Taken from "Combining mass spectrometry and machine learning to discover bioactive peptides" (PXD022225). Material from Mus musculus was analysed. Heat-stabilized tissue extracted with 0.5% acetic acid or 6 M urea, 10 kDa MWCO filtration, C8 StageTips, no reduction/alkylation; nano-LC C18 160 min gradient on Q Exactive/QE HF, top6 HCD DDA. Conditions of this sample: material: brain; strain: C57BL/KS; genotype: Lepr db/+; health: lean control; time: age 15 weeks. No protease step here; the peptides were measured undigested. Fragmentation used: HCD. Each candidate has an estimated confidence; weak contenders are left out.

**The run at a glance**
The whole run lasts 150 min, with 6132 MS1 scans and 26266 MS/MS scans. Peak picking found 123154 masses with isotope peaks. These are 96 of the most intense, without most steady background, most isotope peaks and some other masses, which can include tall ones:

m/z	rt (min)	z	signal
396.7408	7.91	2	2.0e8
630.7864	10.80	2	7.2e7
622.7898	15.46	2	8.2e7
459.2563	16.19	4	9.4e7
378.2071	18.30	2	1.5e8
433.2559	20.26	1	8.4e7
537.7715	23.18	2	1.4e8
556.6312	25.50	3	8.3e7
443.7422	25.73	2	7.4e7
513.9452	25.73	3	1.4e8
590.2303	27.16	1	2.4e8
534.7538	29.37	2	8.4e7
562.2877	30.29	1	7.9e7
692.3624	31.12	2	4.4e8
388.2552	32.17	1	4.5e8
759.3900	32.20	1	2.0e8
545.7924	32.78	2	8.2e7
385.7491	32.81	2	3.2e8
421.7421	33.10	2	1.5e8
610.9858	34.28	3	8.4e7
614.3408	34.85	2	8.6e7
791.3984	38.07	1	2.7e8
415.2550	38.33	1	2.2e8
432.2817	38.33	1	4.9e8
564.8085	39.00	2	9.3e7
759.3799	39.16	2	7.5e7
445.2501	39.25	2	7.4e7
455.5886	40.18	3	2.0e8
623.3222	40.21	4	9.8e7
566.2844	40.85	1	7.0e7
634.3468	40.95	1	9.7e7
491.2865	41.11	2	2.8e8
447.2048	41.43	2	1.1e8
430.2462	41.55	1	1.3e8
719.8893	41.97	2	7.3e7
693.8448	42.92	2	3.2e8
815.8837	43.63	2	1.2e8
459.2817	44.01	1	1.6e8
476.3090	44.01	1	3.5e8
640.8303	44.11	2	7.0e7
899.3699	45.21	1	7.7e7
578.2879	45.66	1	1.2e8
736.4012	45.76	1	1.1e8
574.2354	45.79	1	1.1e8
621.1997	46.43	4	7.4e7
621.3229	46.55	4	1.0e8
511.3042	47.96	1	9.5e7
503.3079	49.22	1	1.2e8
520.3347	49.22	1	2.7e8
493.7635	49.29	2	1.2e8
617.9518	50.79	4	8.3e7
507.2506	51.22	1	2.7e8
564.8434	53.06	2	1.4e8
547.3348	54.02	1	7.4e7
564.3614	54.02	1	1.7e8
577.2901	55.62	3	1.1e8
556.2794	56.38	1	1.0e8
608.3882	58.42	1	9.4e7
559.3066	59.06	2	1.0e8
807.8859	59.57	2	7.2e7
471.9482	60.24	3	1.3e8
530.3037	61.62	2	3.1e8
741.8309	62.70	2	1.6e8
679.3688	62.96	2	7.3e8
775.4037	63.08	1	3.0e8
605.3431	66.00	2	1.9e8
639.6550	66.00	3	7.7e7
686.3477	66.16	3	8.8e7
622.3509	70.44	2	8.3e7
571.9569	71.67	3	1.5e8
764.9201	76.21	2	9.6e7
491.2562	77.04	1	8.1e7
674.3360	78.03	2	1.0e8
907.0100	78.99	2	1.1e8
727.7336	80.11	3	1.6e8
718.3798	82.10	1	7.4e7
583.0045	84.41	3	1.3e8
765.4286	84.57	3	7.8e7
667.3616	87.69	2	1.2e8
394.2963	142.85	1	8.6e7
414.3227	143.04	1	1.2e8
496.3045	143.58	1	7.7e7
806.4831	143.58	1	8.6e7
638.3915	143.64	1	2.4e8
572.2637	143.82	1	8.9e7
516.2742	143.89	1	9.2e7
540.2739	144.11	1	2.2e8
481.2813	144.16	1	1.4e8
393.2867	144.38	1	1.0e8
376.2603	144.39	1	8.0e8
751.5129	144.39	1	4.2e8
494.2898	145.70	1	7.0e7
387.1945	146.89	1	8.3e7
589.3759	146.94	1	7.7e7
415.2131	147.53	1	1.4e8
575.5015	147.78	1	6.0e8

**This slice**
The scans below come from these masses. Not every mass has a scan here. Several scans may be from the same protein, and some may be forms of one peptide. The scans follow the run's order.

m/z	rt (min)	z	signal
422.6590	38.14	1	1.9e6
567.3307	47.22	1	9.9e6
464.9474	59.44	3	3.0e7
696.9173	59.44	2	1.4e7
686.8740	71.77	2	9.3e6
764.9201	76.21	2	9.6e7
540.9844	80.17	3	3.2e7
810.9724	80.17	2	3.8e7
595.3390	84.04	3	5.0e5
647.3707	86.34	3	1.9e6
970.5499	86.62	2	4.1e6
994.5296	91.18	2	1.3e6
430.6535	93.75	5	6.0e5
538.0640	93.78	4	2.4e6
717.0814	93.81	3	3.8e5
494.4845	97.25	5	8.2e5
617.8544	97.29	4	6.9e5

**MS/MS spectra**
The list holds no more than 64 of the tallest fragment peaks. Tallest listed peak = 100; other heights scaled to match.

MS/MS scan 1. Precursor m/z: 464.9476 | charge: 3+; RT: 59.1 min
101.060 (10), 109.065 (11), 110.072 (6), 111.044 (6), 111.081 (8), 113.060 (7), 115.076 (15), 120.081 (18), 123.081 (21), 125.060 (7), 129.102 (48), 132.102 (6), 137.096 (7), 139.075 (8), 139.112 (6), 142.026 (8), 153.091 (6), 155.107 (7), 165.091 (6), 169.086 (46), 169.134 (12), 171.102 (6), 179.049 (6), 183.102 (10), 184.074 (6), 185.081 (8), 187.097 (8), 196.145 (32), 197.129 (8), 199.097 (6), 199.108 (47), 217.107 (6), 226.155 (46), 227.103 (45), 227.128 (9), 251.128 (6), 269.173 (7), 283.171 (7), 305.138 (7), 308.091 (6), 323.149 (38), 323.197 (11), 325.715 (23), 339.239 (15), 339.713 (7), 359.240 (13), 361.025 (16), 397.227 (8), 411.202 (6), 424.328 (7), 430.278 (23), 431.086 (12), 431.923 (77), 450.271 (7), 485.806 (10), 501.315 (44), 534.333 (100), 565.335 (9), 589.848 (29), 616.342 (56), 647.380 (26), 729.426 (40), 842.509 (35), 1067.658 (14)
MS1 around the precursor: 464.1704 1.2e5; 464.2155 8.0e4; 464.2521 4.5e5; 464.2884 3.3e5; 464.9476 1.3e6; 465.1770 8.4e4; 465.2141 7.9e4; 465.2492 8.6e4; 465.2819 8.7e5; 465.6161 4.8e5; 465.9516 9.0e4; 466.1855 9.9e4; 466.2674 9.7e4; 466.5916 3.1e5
Likeliest peptide: VPEPKIIDAALRA
Match probability: 99%
Marked peaks:
169.13  a2
197.13  b2
339.24  internal PKI
359.24  y3
430.28  y4
431.92  y12(3+)
485.81  y9(2+)
501.32  y5
534.33  y10(2+)
565.34  b11-18(2+)
589.85  y11-18(2+)
616.34  y6
647.38  y12(2+)
729.43  y7
842.51  y8
1067.66  y10

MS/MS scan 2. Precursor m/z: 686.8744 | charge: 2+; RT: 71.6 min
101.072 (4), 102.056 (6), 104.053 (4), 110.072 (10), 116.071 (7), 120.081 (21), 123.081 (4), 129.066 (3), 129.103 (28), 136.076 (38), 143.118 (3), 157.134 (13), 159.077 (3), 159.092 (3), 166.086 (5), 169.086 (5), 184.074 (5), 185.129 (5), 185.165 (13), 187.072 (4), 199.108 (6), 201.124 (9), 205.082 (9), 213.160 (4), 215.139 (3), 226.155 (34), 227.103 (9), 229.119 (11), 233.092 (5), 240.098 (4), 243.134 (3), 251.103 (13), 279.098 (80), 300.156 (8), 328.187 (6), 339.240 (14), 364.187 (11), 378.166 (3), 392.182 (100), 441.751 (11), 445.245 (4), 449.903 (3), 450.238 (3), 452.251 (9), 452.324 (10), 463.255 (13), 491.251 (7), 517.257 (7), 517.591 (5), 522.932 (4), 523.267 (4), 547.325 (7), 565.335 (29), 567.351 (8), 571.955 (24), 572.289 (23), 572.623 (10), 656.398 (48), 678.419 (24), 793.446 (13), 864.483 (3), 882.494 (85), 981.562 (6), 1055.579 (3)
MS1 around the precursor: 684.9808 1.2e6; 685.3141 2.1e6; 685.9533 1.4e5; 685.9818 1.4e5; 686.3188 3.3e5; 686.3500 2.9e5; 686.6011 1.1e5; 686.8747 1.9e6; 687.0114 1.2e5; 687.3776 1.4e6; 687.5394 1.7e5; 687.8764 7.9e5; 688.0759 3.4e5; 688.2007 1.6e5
Likeliest peptide: YDLVPEPKIIDA
Match probability: 99%
Marked peaks:
102.06  imm E
136.08  imm Y
185.17  internal LV-28
187.07  y2-18
199.11  internal PE-28
201.12  internal DL-28
205.08  y2
213.16  internal LV
226.16  internal PK
227.10  internal PE
229.12  internal DL
251.10  a2
279.10  b2
300.16  y3-18
328.19  internal DLV
339.24  internal PKI
364.19  a3
392.18  b3
441.75  y8(2+)
452.25  internal PEPK
452.32  internal PKII
463.26  a4
491.25  b4
565.34  internal PEPKI
567.35  internal PKIID
656.40  y6
678.42  internal PEPKII
864.48  y8-18
882.49  y8
981.56  y9
1055.58  b9

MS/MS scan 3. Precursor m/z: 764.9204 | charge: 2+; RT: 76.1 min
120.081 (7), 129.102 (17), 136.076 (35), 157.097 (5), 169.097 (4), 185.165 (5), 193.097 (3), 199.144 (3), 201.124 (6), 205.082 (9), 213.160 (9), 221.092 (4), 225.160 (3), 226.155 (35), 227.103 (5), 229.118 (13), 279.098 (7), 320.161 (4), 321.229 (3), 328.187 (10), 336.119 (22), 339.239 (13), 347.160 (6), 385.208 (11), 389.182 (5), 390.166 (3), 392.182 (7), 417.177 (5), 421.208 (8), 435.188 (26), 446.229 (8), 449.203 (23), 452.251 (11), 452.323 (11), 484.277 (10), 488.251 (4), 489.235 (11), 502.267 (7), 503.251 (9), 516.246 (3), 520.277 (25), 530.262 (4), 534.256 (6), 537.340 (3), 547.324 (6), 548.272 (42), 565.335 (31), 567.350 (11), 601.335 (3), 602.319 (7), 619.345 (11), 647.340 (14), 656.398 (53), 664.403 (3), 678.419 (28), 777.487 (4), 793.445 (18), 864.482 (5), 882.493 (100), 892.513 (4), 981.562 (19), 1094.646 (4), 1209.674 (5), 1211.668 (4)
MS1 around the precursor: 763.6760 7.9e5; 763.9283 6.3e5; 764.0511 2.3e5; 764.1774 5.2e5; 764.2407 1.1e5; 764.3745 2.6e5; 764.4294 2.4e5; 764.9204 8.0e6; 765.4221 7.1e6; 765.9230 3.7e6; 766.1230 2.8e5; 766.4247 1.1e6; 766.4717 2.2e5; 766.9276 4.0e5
Compared with scan 2, the neutral mass is about 156.09 Da heavier. The peaks in common include scan 2's y2, y6, y8 and y9. Moved by the same mass: scan 2's b2 to 435.19 (b4 here), b3 to 548.27 (b5 here), b4 to 647.34 (b6 here), b9 to 1211.67 (b11 here).
Likeliest peptide: VGYDLVPEPKIIDA
Match probability: 99%
Marked peaks:
129.10  a2
136.08  imm Y
157.10  b2
185.17  internal LV-28
193.10  internal GY-28
201.12  internal DL-28
205.08  y2
213.16  internal LV
221.09  internal GY
226.16  internal PK
227.10  internal PE
229.12  internal DL
279.10  internal YD
320.16  b3
328.19  internal DLV
336.12  internal GYD
339.24  internal PKI
392.18  internal YDL
417.18  b4-18
435.19  b4
449.20  internal GYDL
452.25  internal PEPK
452.32  internal PKII
520.28  a5
530.26  b5-18
548.27  b5
565.34  internal PEPKI
567.35  internal PKIID
619.35  a6
647.34  b6
656.40  y6
678.42  internal PEPKII
864.48  y8-18
882.49  y8
981.56  y9
1094.65  y10
1209.67  y11
1211.67  b11

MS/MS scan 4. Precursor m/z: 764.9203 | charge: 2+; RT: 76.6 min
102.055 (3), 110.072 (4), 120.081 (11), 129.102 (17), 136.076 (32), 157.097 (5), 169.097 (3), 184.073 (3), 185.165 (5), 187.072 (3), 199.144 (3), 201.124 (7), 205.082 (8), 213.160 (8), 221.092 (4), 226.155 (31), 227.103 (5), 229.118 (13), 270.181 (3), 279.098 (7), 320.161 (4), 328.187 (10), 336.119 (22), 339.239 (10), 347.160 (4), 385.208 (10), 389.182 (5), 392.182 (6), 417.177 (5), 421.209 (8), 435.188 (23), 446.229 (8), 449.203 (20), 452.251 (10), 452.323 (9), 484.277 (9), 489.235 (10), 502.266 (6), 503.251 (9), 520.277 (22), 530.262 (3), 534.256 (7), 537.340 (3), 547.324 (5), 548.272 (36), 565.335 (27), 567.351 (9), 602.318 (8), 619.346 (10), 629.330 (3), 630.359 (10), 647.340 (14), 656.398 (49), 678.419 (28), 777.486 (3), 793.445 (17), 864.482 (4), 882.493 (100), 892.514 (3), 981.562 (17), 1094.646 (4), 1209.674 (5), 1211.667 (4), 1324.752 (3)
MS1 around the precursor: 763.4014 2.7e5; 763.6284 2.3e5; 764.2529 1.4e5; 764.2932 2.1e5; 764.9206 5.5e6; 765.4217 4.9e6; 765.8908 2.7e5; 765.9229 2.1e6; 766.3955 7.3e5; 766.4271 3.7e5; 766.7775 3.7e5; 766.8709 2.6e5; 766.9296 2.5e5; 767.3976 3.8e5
The same precursor as scan 3. Recurring here: that scan's b6, b11, y2, y6, y8, y9, y10 and y11.
Likeliest peptide: VGYDLVPEPKIIDA
Match probability: 99%
Marked peaks:
102.06  imm E
129.10  a2
136.08  imm Y
157.10  b2
185.17  internal LV-28
187.07  y2-18
201.12  internal DL-28
205.08  y2
213.16  internal LV
221.09  internal GY
226.16  internal PK
227.10  internal PE
229.12  internal DL
279.10  internal YD
320.16  b3
328.19  internal DLV
336.12  internal GYD
339.24  internal PKI
392.18  internal YDL
417.18  b4-18
435.19  b4
449.20  internal GYDL
452.25  internal PEPK
452.32  internal PKII
520.28  a5
530.26  b5-18
548.27  b5
565.34  internal PEPKI
567.35  internal PKIID
619.35  a6
629.33  b6-18
647.34  b6
656.40  y6
678.42  internal PEPKII
864.48  y8-18
882.49  y8
981.56  y9
1094.65  y10
1209.67  y11
1211.67  b11
1324.75  b12

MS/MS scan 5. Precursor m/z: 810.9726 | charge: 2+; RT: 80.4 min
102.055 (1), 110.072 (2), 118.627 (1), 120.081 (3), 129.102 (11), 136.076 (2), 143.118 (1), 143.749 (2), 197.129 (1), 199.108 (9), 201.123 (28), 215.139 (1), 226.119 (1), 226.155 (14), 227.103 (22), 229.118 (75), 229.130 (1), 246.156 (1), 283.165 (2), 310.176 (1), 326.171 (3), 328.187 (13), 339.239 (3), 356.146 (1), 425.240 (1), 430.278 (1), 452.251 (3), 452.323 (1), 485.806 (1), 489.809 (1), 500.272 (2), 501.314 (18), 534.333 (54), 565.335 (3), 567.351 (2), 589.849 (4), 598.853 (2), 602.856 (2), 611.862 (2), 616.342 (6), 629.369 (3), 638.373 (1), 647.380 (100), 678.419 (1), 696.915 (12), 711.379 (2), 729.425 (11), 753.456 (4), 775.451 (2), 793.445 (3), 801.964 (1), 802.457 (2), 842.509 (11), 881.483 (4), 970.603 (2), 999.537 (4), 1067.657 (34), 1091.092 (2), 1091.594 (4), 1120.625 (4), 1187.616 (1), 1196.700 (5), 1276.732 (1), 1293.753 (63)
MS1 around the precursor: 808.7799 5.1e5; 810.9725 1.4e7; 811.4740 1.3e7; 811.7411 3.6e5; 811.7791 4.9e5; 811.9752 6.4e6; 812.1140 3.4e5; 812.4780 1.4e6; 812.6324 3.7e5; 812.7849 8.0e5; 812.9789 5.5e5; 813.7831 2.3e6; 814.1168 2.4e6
Against scan 1, this peptide measures about 228.11 Da heavier. The peaks in common include scan 1's y5, y6, y7, y8, y9(2+), y10, y10(2+) and y12(2+). Moved by the same mass: scan 1's b2 to 425.24 (b4 here).
Likeliest peptide: DLVPEPKIIDAALRA
Match probability: 99%
Marked peaks:
102.06  imm E
197.13  internal VP
199.11  internal PE-28
201.12  a2
226.16  internal PK
227.10  internal PE
229.12  b2
229.13  y2-17
246.16  y2
310.18  b3-18
326.17  internal VPE
328.19  b3
339.24  internal PKI
425.24  b4
430.28  y4
452.25  internal PEPK
452.32  internal PKII
485.81  y9(2+)
501.31  y5
534.33  y10(2+)
565.34  internal PEPKI
567.35  internal PKIID
589.85  y11-18(2+)
598.85  y11(2+)
616.34  y6
638.37  y12-18(2+)
647.38  y12(2+)
678.42  internal PEPKII
696.92  y13(2+)
729.43  y7
753.46  y14(2+)
801.96  prec-18(2+)
802.46  prec-17(2+)
842.51  y8
970.60  y9
1067.66  y10
1120.63  b10
1196.70  y11
1276.73  y12-17
1293.75  y12

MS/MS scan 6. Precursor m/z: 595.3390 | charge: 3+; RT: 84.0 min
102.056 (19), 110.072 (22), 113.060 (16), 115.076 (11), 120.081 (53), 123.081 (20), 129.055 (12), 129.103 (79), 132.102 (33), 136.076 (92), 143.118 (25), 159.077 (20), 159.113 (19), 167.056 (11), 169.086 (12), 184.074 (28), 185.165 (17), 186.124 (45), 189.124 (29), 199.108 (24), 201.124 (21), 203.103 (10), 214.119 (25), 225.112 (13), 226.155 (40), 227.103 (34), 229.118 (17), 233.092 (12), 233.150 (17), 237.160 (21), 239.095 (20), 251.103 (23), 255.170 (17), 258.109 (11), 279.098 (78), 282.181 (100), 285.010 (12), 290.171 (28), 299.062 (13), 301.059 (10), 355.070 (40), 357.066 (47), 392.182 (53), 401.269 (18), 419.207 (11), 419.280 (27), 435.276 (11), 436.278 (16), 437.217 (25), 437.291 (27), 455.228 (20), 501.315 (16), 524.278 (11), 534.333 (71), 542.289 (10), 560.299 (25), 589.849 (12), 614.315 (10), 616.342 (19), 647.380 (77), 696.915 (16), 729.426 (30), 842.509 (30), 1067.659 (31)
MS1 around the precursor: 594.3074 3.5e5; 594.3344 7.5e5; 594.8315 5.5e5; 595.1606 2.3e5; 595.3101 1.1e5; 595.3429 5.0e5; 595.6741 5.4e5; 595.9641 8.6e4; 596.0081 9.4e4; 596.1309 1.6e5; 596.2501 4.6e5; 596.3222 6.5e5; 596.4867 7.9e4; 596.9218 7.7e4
Relative to scan 5, this peptide measures about 163.06 Da heavier. The peaks in common include scan 5's y5, y6, y7, y8, y10, y10(2+), y12(2+) and y13(2+). Moved by the same mass: that scan's b2 to 392.18 (b3 here).
Likeliest peptide: YDLVPEPKIIDAALRA
Match probability: 99%
Marked peaks:
102.06  imm E
136.08  imm Y
251.10  a2
258.11  internal DAA
279.10  b2
392.18  b3
501.32  y5
534.33  y10(2+)
589.85  y11-18(2+)
616.34  y6
647.38  y12(2+)
696.92  y13(2+)
729.43  y7
842.51  y8
1067.66  y10

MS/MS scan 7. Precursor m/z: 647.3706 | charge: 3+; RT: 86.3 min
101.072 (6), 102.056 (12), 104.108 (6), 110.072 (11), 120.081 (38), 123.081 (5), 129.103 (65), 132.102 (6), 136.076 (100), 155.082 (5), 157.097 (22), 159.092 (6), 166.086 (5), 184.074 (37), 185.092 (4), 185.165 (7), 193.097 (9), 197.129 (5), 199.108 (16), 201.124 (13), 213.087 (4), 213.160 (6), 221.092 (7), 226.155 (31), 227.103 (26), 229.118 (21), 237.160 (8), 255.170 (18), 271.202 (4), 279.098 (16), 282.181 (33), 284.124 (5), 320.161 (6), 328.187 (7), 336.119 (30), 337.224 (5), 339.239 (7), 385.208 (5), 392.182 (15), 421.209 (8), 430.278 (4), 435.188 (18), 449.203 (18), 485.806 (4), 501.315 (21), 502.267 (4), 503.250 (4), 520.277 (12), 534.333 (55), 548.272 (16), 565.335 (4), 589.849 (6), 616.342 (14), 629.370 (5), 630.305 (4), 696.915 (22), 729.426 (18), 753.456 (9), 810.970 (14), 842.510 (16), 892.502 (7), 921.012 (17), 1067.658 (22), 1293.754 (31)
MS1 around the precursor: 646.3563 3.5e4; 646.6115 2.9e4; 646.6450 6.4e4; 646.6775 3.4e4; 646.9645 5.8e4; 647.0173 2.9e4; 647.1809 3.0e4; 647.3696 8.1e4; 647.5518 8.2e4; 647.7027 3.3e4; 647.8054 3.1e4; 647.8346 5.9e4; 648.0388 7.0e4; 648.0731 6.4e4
Relative to scan 6, the neutral mass is about 156.09 Da heavier. Shared peaks include scan 6's y5, y6, y7, y8, y10, y10(2+) and y13(2+). Shifted by that mass: scan 6's b2 to 435.19 (b4 here), b3 to 548.27 (b5 here).
Likeliest peptide: VGYDLVPEPKIIDAALRA
Match probability: 99%
Marked peaks:
102.06  imm E
129.10  a2
136.08  imm Y
157.10  b2
185.17  internal LV-28
193.10  internal GY-28
197.13  internal VP
199.11  internal PE-28
201.12  internal DL-28
213.16  internal LV
221.09  internal GY
226.16  internal PK
227.10  internal PE
229.12  internal DL
279.10  internal YD
320.16  b3
328.19  internal DLV
336.12  internal GYD
339.24  internal PKI
392.18  internal YDL
430.28  y4
435.19  b4
449.20  internal GYDL
485.81  y9(2+)
501.32  y5
520.28  a5
534.33  y10(2+)
548.27  b5
565.34  internal PEPKI
589.85  y11-18(2+)
616.34  y6
696.92  y13(2+)
729.43  y7
753.46  y14(2+)
810.97  y15(2+)
842.51  y8
892.50  y16(2+)
921.01  y17(2+)
1067.66  y10
1293.75  y12

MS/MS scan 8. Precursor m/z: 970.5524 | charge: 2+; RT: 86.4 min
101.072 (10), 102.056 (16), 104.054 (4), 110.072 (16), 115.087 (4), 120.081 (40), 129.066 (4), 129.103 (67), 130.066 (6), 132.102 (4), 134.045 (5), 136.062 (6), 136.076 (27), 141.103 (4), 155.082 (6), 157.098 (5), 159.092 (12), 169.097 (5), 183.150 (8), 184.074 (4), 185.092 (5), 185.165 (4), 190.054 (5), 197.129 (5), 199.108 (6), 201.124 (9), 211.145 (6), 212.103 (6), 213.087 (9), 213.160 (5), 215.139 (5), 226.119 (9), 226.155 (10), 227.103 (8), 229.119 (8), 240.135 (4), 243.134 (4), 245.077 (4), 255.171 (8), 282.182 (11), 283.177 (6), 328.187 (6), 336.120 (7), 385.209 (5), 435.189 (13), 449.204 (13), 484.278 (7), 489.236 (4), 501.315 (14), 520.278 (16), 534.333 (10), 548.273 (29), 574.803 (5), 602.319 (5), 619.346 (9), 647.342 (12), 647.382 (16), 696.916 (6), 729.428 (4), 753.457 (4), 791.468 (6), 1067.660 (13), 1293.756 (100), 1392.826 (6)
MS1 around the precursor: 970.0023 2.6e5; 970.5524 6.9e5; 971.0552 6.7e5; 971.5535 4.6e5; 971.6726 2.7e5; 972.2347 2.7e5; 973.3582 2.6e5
Same neutral mass as scan 7, in a different charge state and at about the same time. Shared peaks include scan 7's b5, y5, y7, y10, y10(2+), y12, y13(2+) and y14(2+).
Likeliest peptide: VGYDLVPEPKIIDAALRA
Match probability: 90%
Marked peaks:
102.06  imm E
129.10  a2
136.08  imm Y
157.10  b2
185.17  internal LV-28
197.13  internal VP
199.11  internal PE-28
201.12  internal DL-28
213.16  internal LV
226.16  internal PK
227.10  internal PE
229.12  internal DL
328.19  internal DLV
336.12  internal GYD
435.19  b4
449.20  internal GYDL
501.32  y5
520.28  a5
534.33  y10(2+)
548.27  b5
619.35  a6
647.34  b6
647.38  y12(2+)
696.92  y13(2+)
729.43  y7
753.46  y14(2+)
1067.66  y10
1293.76  y12
1392.83  y13

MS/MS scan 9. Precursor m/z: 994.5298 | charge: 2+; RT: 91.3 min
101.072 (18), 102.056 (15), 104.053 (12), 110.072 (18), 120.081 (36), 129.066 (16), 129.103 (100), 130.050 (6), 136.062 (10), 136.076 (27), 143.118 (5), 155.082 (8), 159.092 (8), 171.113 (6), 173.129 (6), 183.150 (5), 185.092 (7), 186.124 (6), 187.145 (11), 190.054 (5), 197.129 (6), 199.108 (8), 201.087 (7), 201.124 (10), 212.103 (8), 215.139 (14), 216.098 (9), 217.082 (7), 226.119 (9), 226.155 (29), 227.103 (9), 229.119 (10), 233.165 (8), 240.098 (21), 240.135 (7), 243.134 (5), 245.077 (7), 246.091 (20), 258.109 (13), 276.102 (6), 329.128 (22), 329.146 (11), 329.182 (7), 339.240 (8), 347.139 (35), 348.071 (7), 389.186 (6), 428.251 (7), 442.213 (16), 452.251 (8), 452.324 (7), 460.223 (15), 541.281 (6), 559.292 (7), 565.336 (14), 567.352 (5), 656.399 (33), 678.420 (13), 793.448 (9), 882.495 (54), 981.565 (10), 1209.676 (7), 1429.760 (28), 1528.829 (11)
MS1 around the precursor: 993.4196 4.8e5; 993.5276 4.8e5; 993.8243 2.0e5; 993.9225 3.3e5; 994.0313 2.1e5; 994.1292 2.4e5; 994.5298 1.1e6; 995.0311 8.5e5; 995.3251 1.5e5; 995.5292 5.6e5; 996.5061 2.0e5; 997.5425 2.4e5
Against scan 3, this peptide measures about 459.22 Da heavier. The peaks in common include that scan's y6, y8, y9 and y11.
Likeliest peptide: MNTLVGYDLVPEPKIIDA
Match probability: 90%
Marked peaks:
102.06  imm E
104.05  imm M
136.08  imm Y
246.09  b2
329.13  b3-18
329.18  internal NTL
339.24  internal PKI
347.14  b3
428.25  internal NTLV
442.21  b4-18
452.25  internal PEPK
452.32  internal PKII
460.22  b4
541.28  b5-18
559.29  b5
565.34  internal PEPKI
567.35  internal PKIID
656.40  y6
678.42  internal PEPKII
882.50  y8
981.57  y9
1209.68  y11
1429.76  y13
1528.83  y14

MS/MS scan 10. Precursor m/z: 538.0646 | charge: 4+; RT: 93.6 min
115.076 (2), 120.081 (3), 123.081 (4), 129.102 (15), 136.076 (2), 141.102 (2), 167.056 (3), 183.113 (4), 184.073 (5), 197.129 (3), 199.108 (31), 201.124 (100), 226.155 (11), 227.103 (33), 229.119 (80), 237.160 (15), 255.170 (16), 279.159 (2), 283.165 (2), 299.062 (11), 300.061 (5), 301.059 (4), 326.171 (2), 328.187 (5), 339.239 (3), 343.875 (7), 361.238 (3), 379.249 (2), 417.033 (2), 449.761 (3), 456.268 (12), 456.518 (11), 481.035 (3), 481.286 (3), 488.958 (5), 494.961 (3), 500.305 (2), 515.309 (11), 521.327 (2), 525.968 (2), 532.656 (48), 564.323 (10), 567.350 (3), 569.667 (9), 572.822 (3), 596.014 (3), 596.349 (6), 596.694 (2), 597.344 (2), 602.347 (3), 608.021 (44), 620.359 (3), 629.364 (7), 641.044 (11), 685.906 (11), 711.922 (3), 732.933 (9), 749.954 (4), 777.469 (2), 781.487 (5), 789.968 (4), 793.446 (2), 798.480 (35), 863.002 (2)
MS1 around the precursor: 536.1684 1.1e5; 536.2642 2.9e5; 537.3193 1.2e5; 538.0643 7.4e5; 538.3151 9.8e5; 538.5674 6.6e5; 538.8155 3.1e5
Relative to scan 5, the neutral mass is about 528.30 Da heavier. Shared peaks include scan 5's b2 and b3. Shifted by that mass, divided by the ion's charge: scan 5's y9(2+) to 749.95 (y13(2+) here), y10(2+) to 798.48 (y14(2+) here), y11(2+) to 863.00 (y15(2+) here).
Likeliest peptide: DLVPEPKIIDAALRACRRL
Match probability: 99%
Marked peaks:
197.13  internal VP
199.11  internal PE-28
201.12  a2
226.16  internal PK
227.10  internal PE
229.12  b2
326.17  internal VPE
328.19  b3
339.24  internal PKI
343.88  y9(3+)
456.27  y16(4+)
456.52  y16(4+) 13C
481.04  y17(4+)
481.29  y17(4+) 13C
500.31  y13(3+)
515.31  y9(2+)
532.66  y14(3+)
567.35  internal PKIID
572.82  y10(2+)
608.02  y16(3+)
620.36  y11-18(2+)
629.36  y11(2+)
641.04  y17(3+)
685.91  y12(2+)
749.95  y13(2+)
789.97  y14-17(2+)
793.45  b15-17(2+)
798.48  y14(2+)
863.00  y15(2+)

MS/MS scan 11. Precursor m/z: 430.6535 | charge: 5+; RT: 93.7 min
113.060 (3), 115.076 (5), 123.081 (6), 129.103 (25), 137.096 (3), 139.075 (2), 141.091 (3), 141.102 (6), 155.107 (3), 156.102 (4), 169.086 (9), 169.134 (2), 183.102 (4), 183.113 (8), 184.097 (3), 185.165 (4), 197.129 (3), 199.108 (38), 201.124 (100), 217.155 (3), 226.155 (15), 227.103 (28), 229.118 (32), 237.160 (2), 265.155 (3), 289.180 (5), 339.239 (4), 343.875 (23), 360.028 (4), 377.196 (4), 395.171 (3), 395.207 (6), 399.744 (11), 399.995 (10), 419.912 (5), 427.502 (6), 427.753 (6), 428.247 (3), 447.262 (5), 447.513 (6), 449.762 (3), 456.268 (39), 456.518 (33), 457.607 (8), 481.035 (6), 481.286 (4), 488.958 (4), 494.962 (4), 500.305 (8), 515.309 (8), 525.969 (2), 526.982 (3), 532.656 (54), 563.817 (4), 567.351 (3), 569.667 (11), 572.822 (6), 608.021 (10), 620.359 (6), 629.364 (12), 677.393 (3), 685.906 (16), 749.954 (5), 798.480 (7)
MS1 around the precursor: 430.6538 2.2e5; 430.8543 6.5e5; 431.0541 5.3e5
Same neutral mass as scan 10, at another charge and at about the same time. Recurring here: that scan's y10(2+), y11(2+), y12(2+), y13(2+), y13(3+), y14(2+), y14(3+) and y16(3+).
Likeliest peptide: DLVPEPKIIDAALRACRRL
Match probability: 90%
Marked peaks:
169.13  internal VP-28
197.13  internal VP
199.11  internal PE-28
201.12  a2
226.16  internal PK
227.10  internal PE
229.12  b2
339.24  internal PKI
343.88  y9(3+)
419.91  y11(3+)
457.61  y12(3+)
500.31  y13(3+)
515.31  y9(2+)
532.66  y14(3+)
563.82  y10-18(2+)
567.35  internal PKIID
572.82  y10(2+)
608.02  y16(3+)
620.36  y11-18(2+)
629.36  y11(2+)
677.39  y12-17(2+)
685.91  y12(2+)
749.95  y13(2+)
798.48  y14(2+)

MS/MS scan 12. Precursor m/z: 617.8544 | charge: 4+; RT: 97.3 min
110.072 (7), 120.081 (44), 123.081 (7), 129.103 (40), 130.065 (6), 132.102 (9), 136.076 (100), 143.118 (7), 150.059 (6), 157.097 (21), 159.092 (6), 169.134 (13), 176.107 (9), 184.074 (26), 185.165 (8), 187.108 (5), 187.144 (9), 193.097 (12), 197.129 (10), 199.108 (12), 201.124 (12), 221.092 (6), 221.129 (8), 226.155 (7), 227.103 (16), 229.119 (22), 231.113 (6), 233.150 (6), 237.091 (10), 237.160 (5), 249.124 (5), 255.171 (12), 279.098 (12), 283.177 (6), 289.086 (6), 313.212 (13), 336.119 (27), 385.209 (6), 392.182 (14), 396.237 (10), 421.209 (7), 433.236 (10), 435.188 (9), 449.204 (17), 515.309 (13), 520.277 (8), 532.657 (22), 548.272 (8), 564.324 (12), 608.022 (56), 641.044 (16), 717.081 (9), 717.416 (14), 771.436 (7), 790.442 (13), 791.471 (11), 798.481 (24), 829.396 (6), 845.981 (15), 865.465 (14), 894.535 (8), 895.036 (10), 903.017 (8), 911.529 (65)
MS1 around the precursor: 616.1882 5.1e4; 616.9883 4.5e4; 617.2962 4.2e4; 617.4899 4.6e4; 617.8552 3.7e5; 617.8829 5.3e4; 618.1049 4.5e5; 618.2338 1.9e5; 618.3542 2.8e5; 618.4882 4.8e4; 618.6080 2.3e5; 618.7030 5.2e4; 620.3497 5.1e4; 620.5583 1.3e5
Against scan 11, the neutral mass is about 319.16 Da heavier. Recurring here: scan 11's y9(2+), y14(2+), y14(3+) and y16(3+). Moved by the same mass: scan 11's b2 to 548.27 (b5 here).
Likeliest peptide: VGYDLVPEPKIIDAALRACRRL
Match probability: 90%
Marked peaks:
129.10  a2
132.10  y1
136.08  imm Y
157.10  b2
169.13  internal VP-28
193.10  internal GY-28
197.13  internal VP
199.11  internal PE-28
201.12  internal DL-28
221.09  internal GY
226.16  internal PK
227.10  internal PE
229.12  internal DL
279.10  internal YD
313.21  internal RR
336.12  internal GYD
392.18  internal YDL
435.19  b4
449.20  internal GYDL
515.31  y9(2+)
520.28  a5
532.66  y14(3+)
548.27  b5
608.02  y16(3+)
641.04  y17(3+)
717.08  y19(3+)
717.42  y19(3+) 13C
771.44  y20(3+)
790.44  y21(3+)
798.48  y14(2+)
903.02  y16-17(2+)
911.53  y16(2+)

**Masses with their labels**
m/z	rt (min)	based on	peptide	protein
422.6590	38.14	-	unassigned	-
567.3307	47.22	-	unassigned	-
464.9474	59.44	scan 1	VPEPKIIDAALRA	Cox5a
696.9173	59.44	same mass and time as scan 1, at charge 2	VPEPKIIDAALRA	Cox5a
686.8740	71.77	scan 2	YDLVPEPKIIDA	Cox5a
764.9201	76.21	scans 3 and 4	VGYDLVPEPKIIDA	Cox5a
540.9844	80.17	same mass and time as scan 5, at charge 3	DLVPEPKIIDAALRA	Cox5a
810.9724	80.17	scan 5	DLVPEPKIIDAALRA	Cox5a
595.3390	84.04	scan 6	YDLVPEPKIIDAALRA	Cox5a
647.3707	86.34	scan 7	VGYDLVPEPKIIDAALRA	Cox5a
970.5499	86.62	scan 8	VGYDLVPEPKIIDAALRA	Cox5a
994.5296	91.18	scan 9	MNTLVGYDLVPEPKIIDA	Cox5a
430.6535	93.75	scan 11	DLVPEPKIIDAALRACRRL	Cox5a
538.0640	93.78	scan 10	DLVPEPKIIDAALRACRRL	Cox5a
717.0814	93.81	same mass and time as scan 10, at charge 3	DLVPEPKIIDAALRACRRL	Cox5a
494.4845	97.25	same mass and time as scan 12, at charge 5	VGYDLVPEPKIIDAALRACRRL	Cox5a
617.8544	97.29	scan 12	VGYDLVPEPKIIDAALRACRRL	Cox5a

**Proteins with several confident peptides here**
- Scans 1, 2, 3, 4, 5, 6, 7, 8, 9, 10, 11 and 12: 9 peptides of Cytochrome c oxidase subunit 5A, mitochondrial (Cox5a, P12787). These scans cover residues 70-95 of its 146 residues.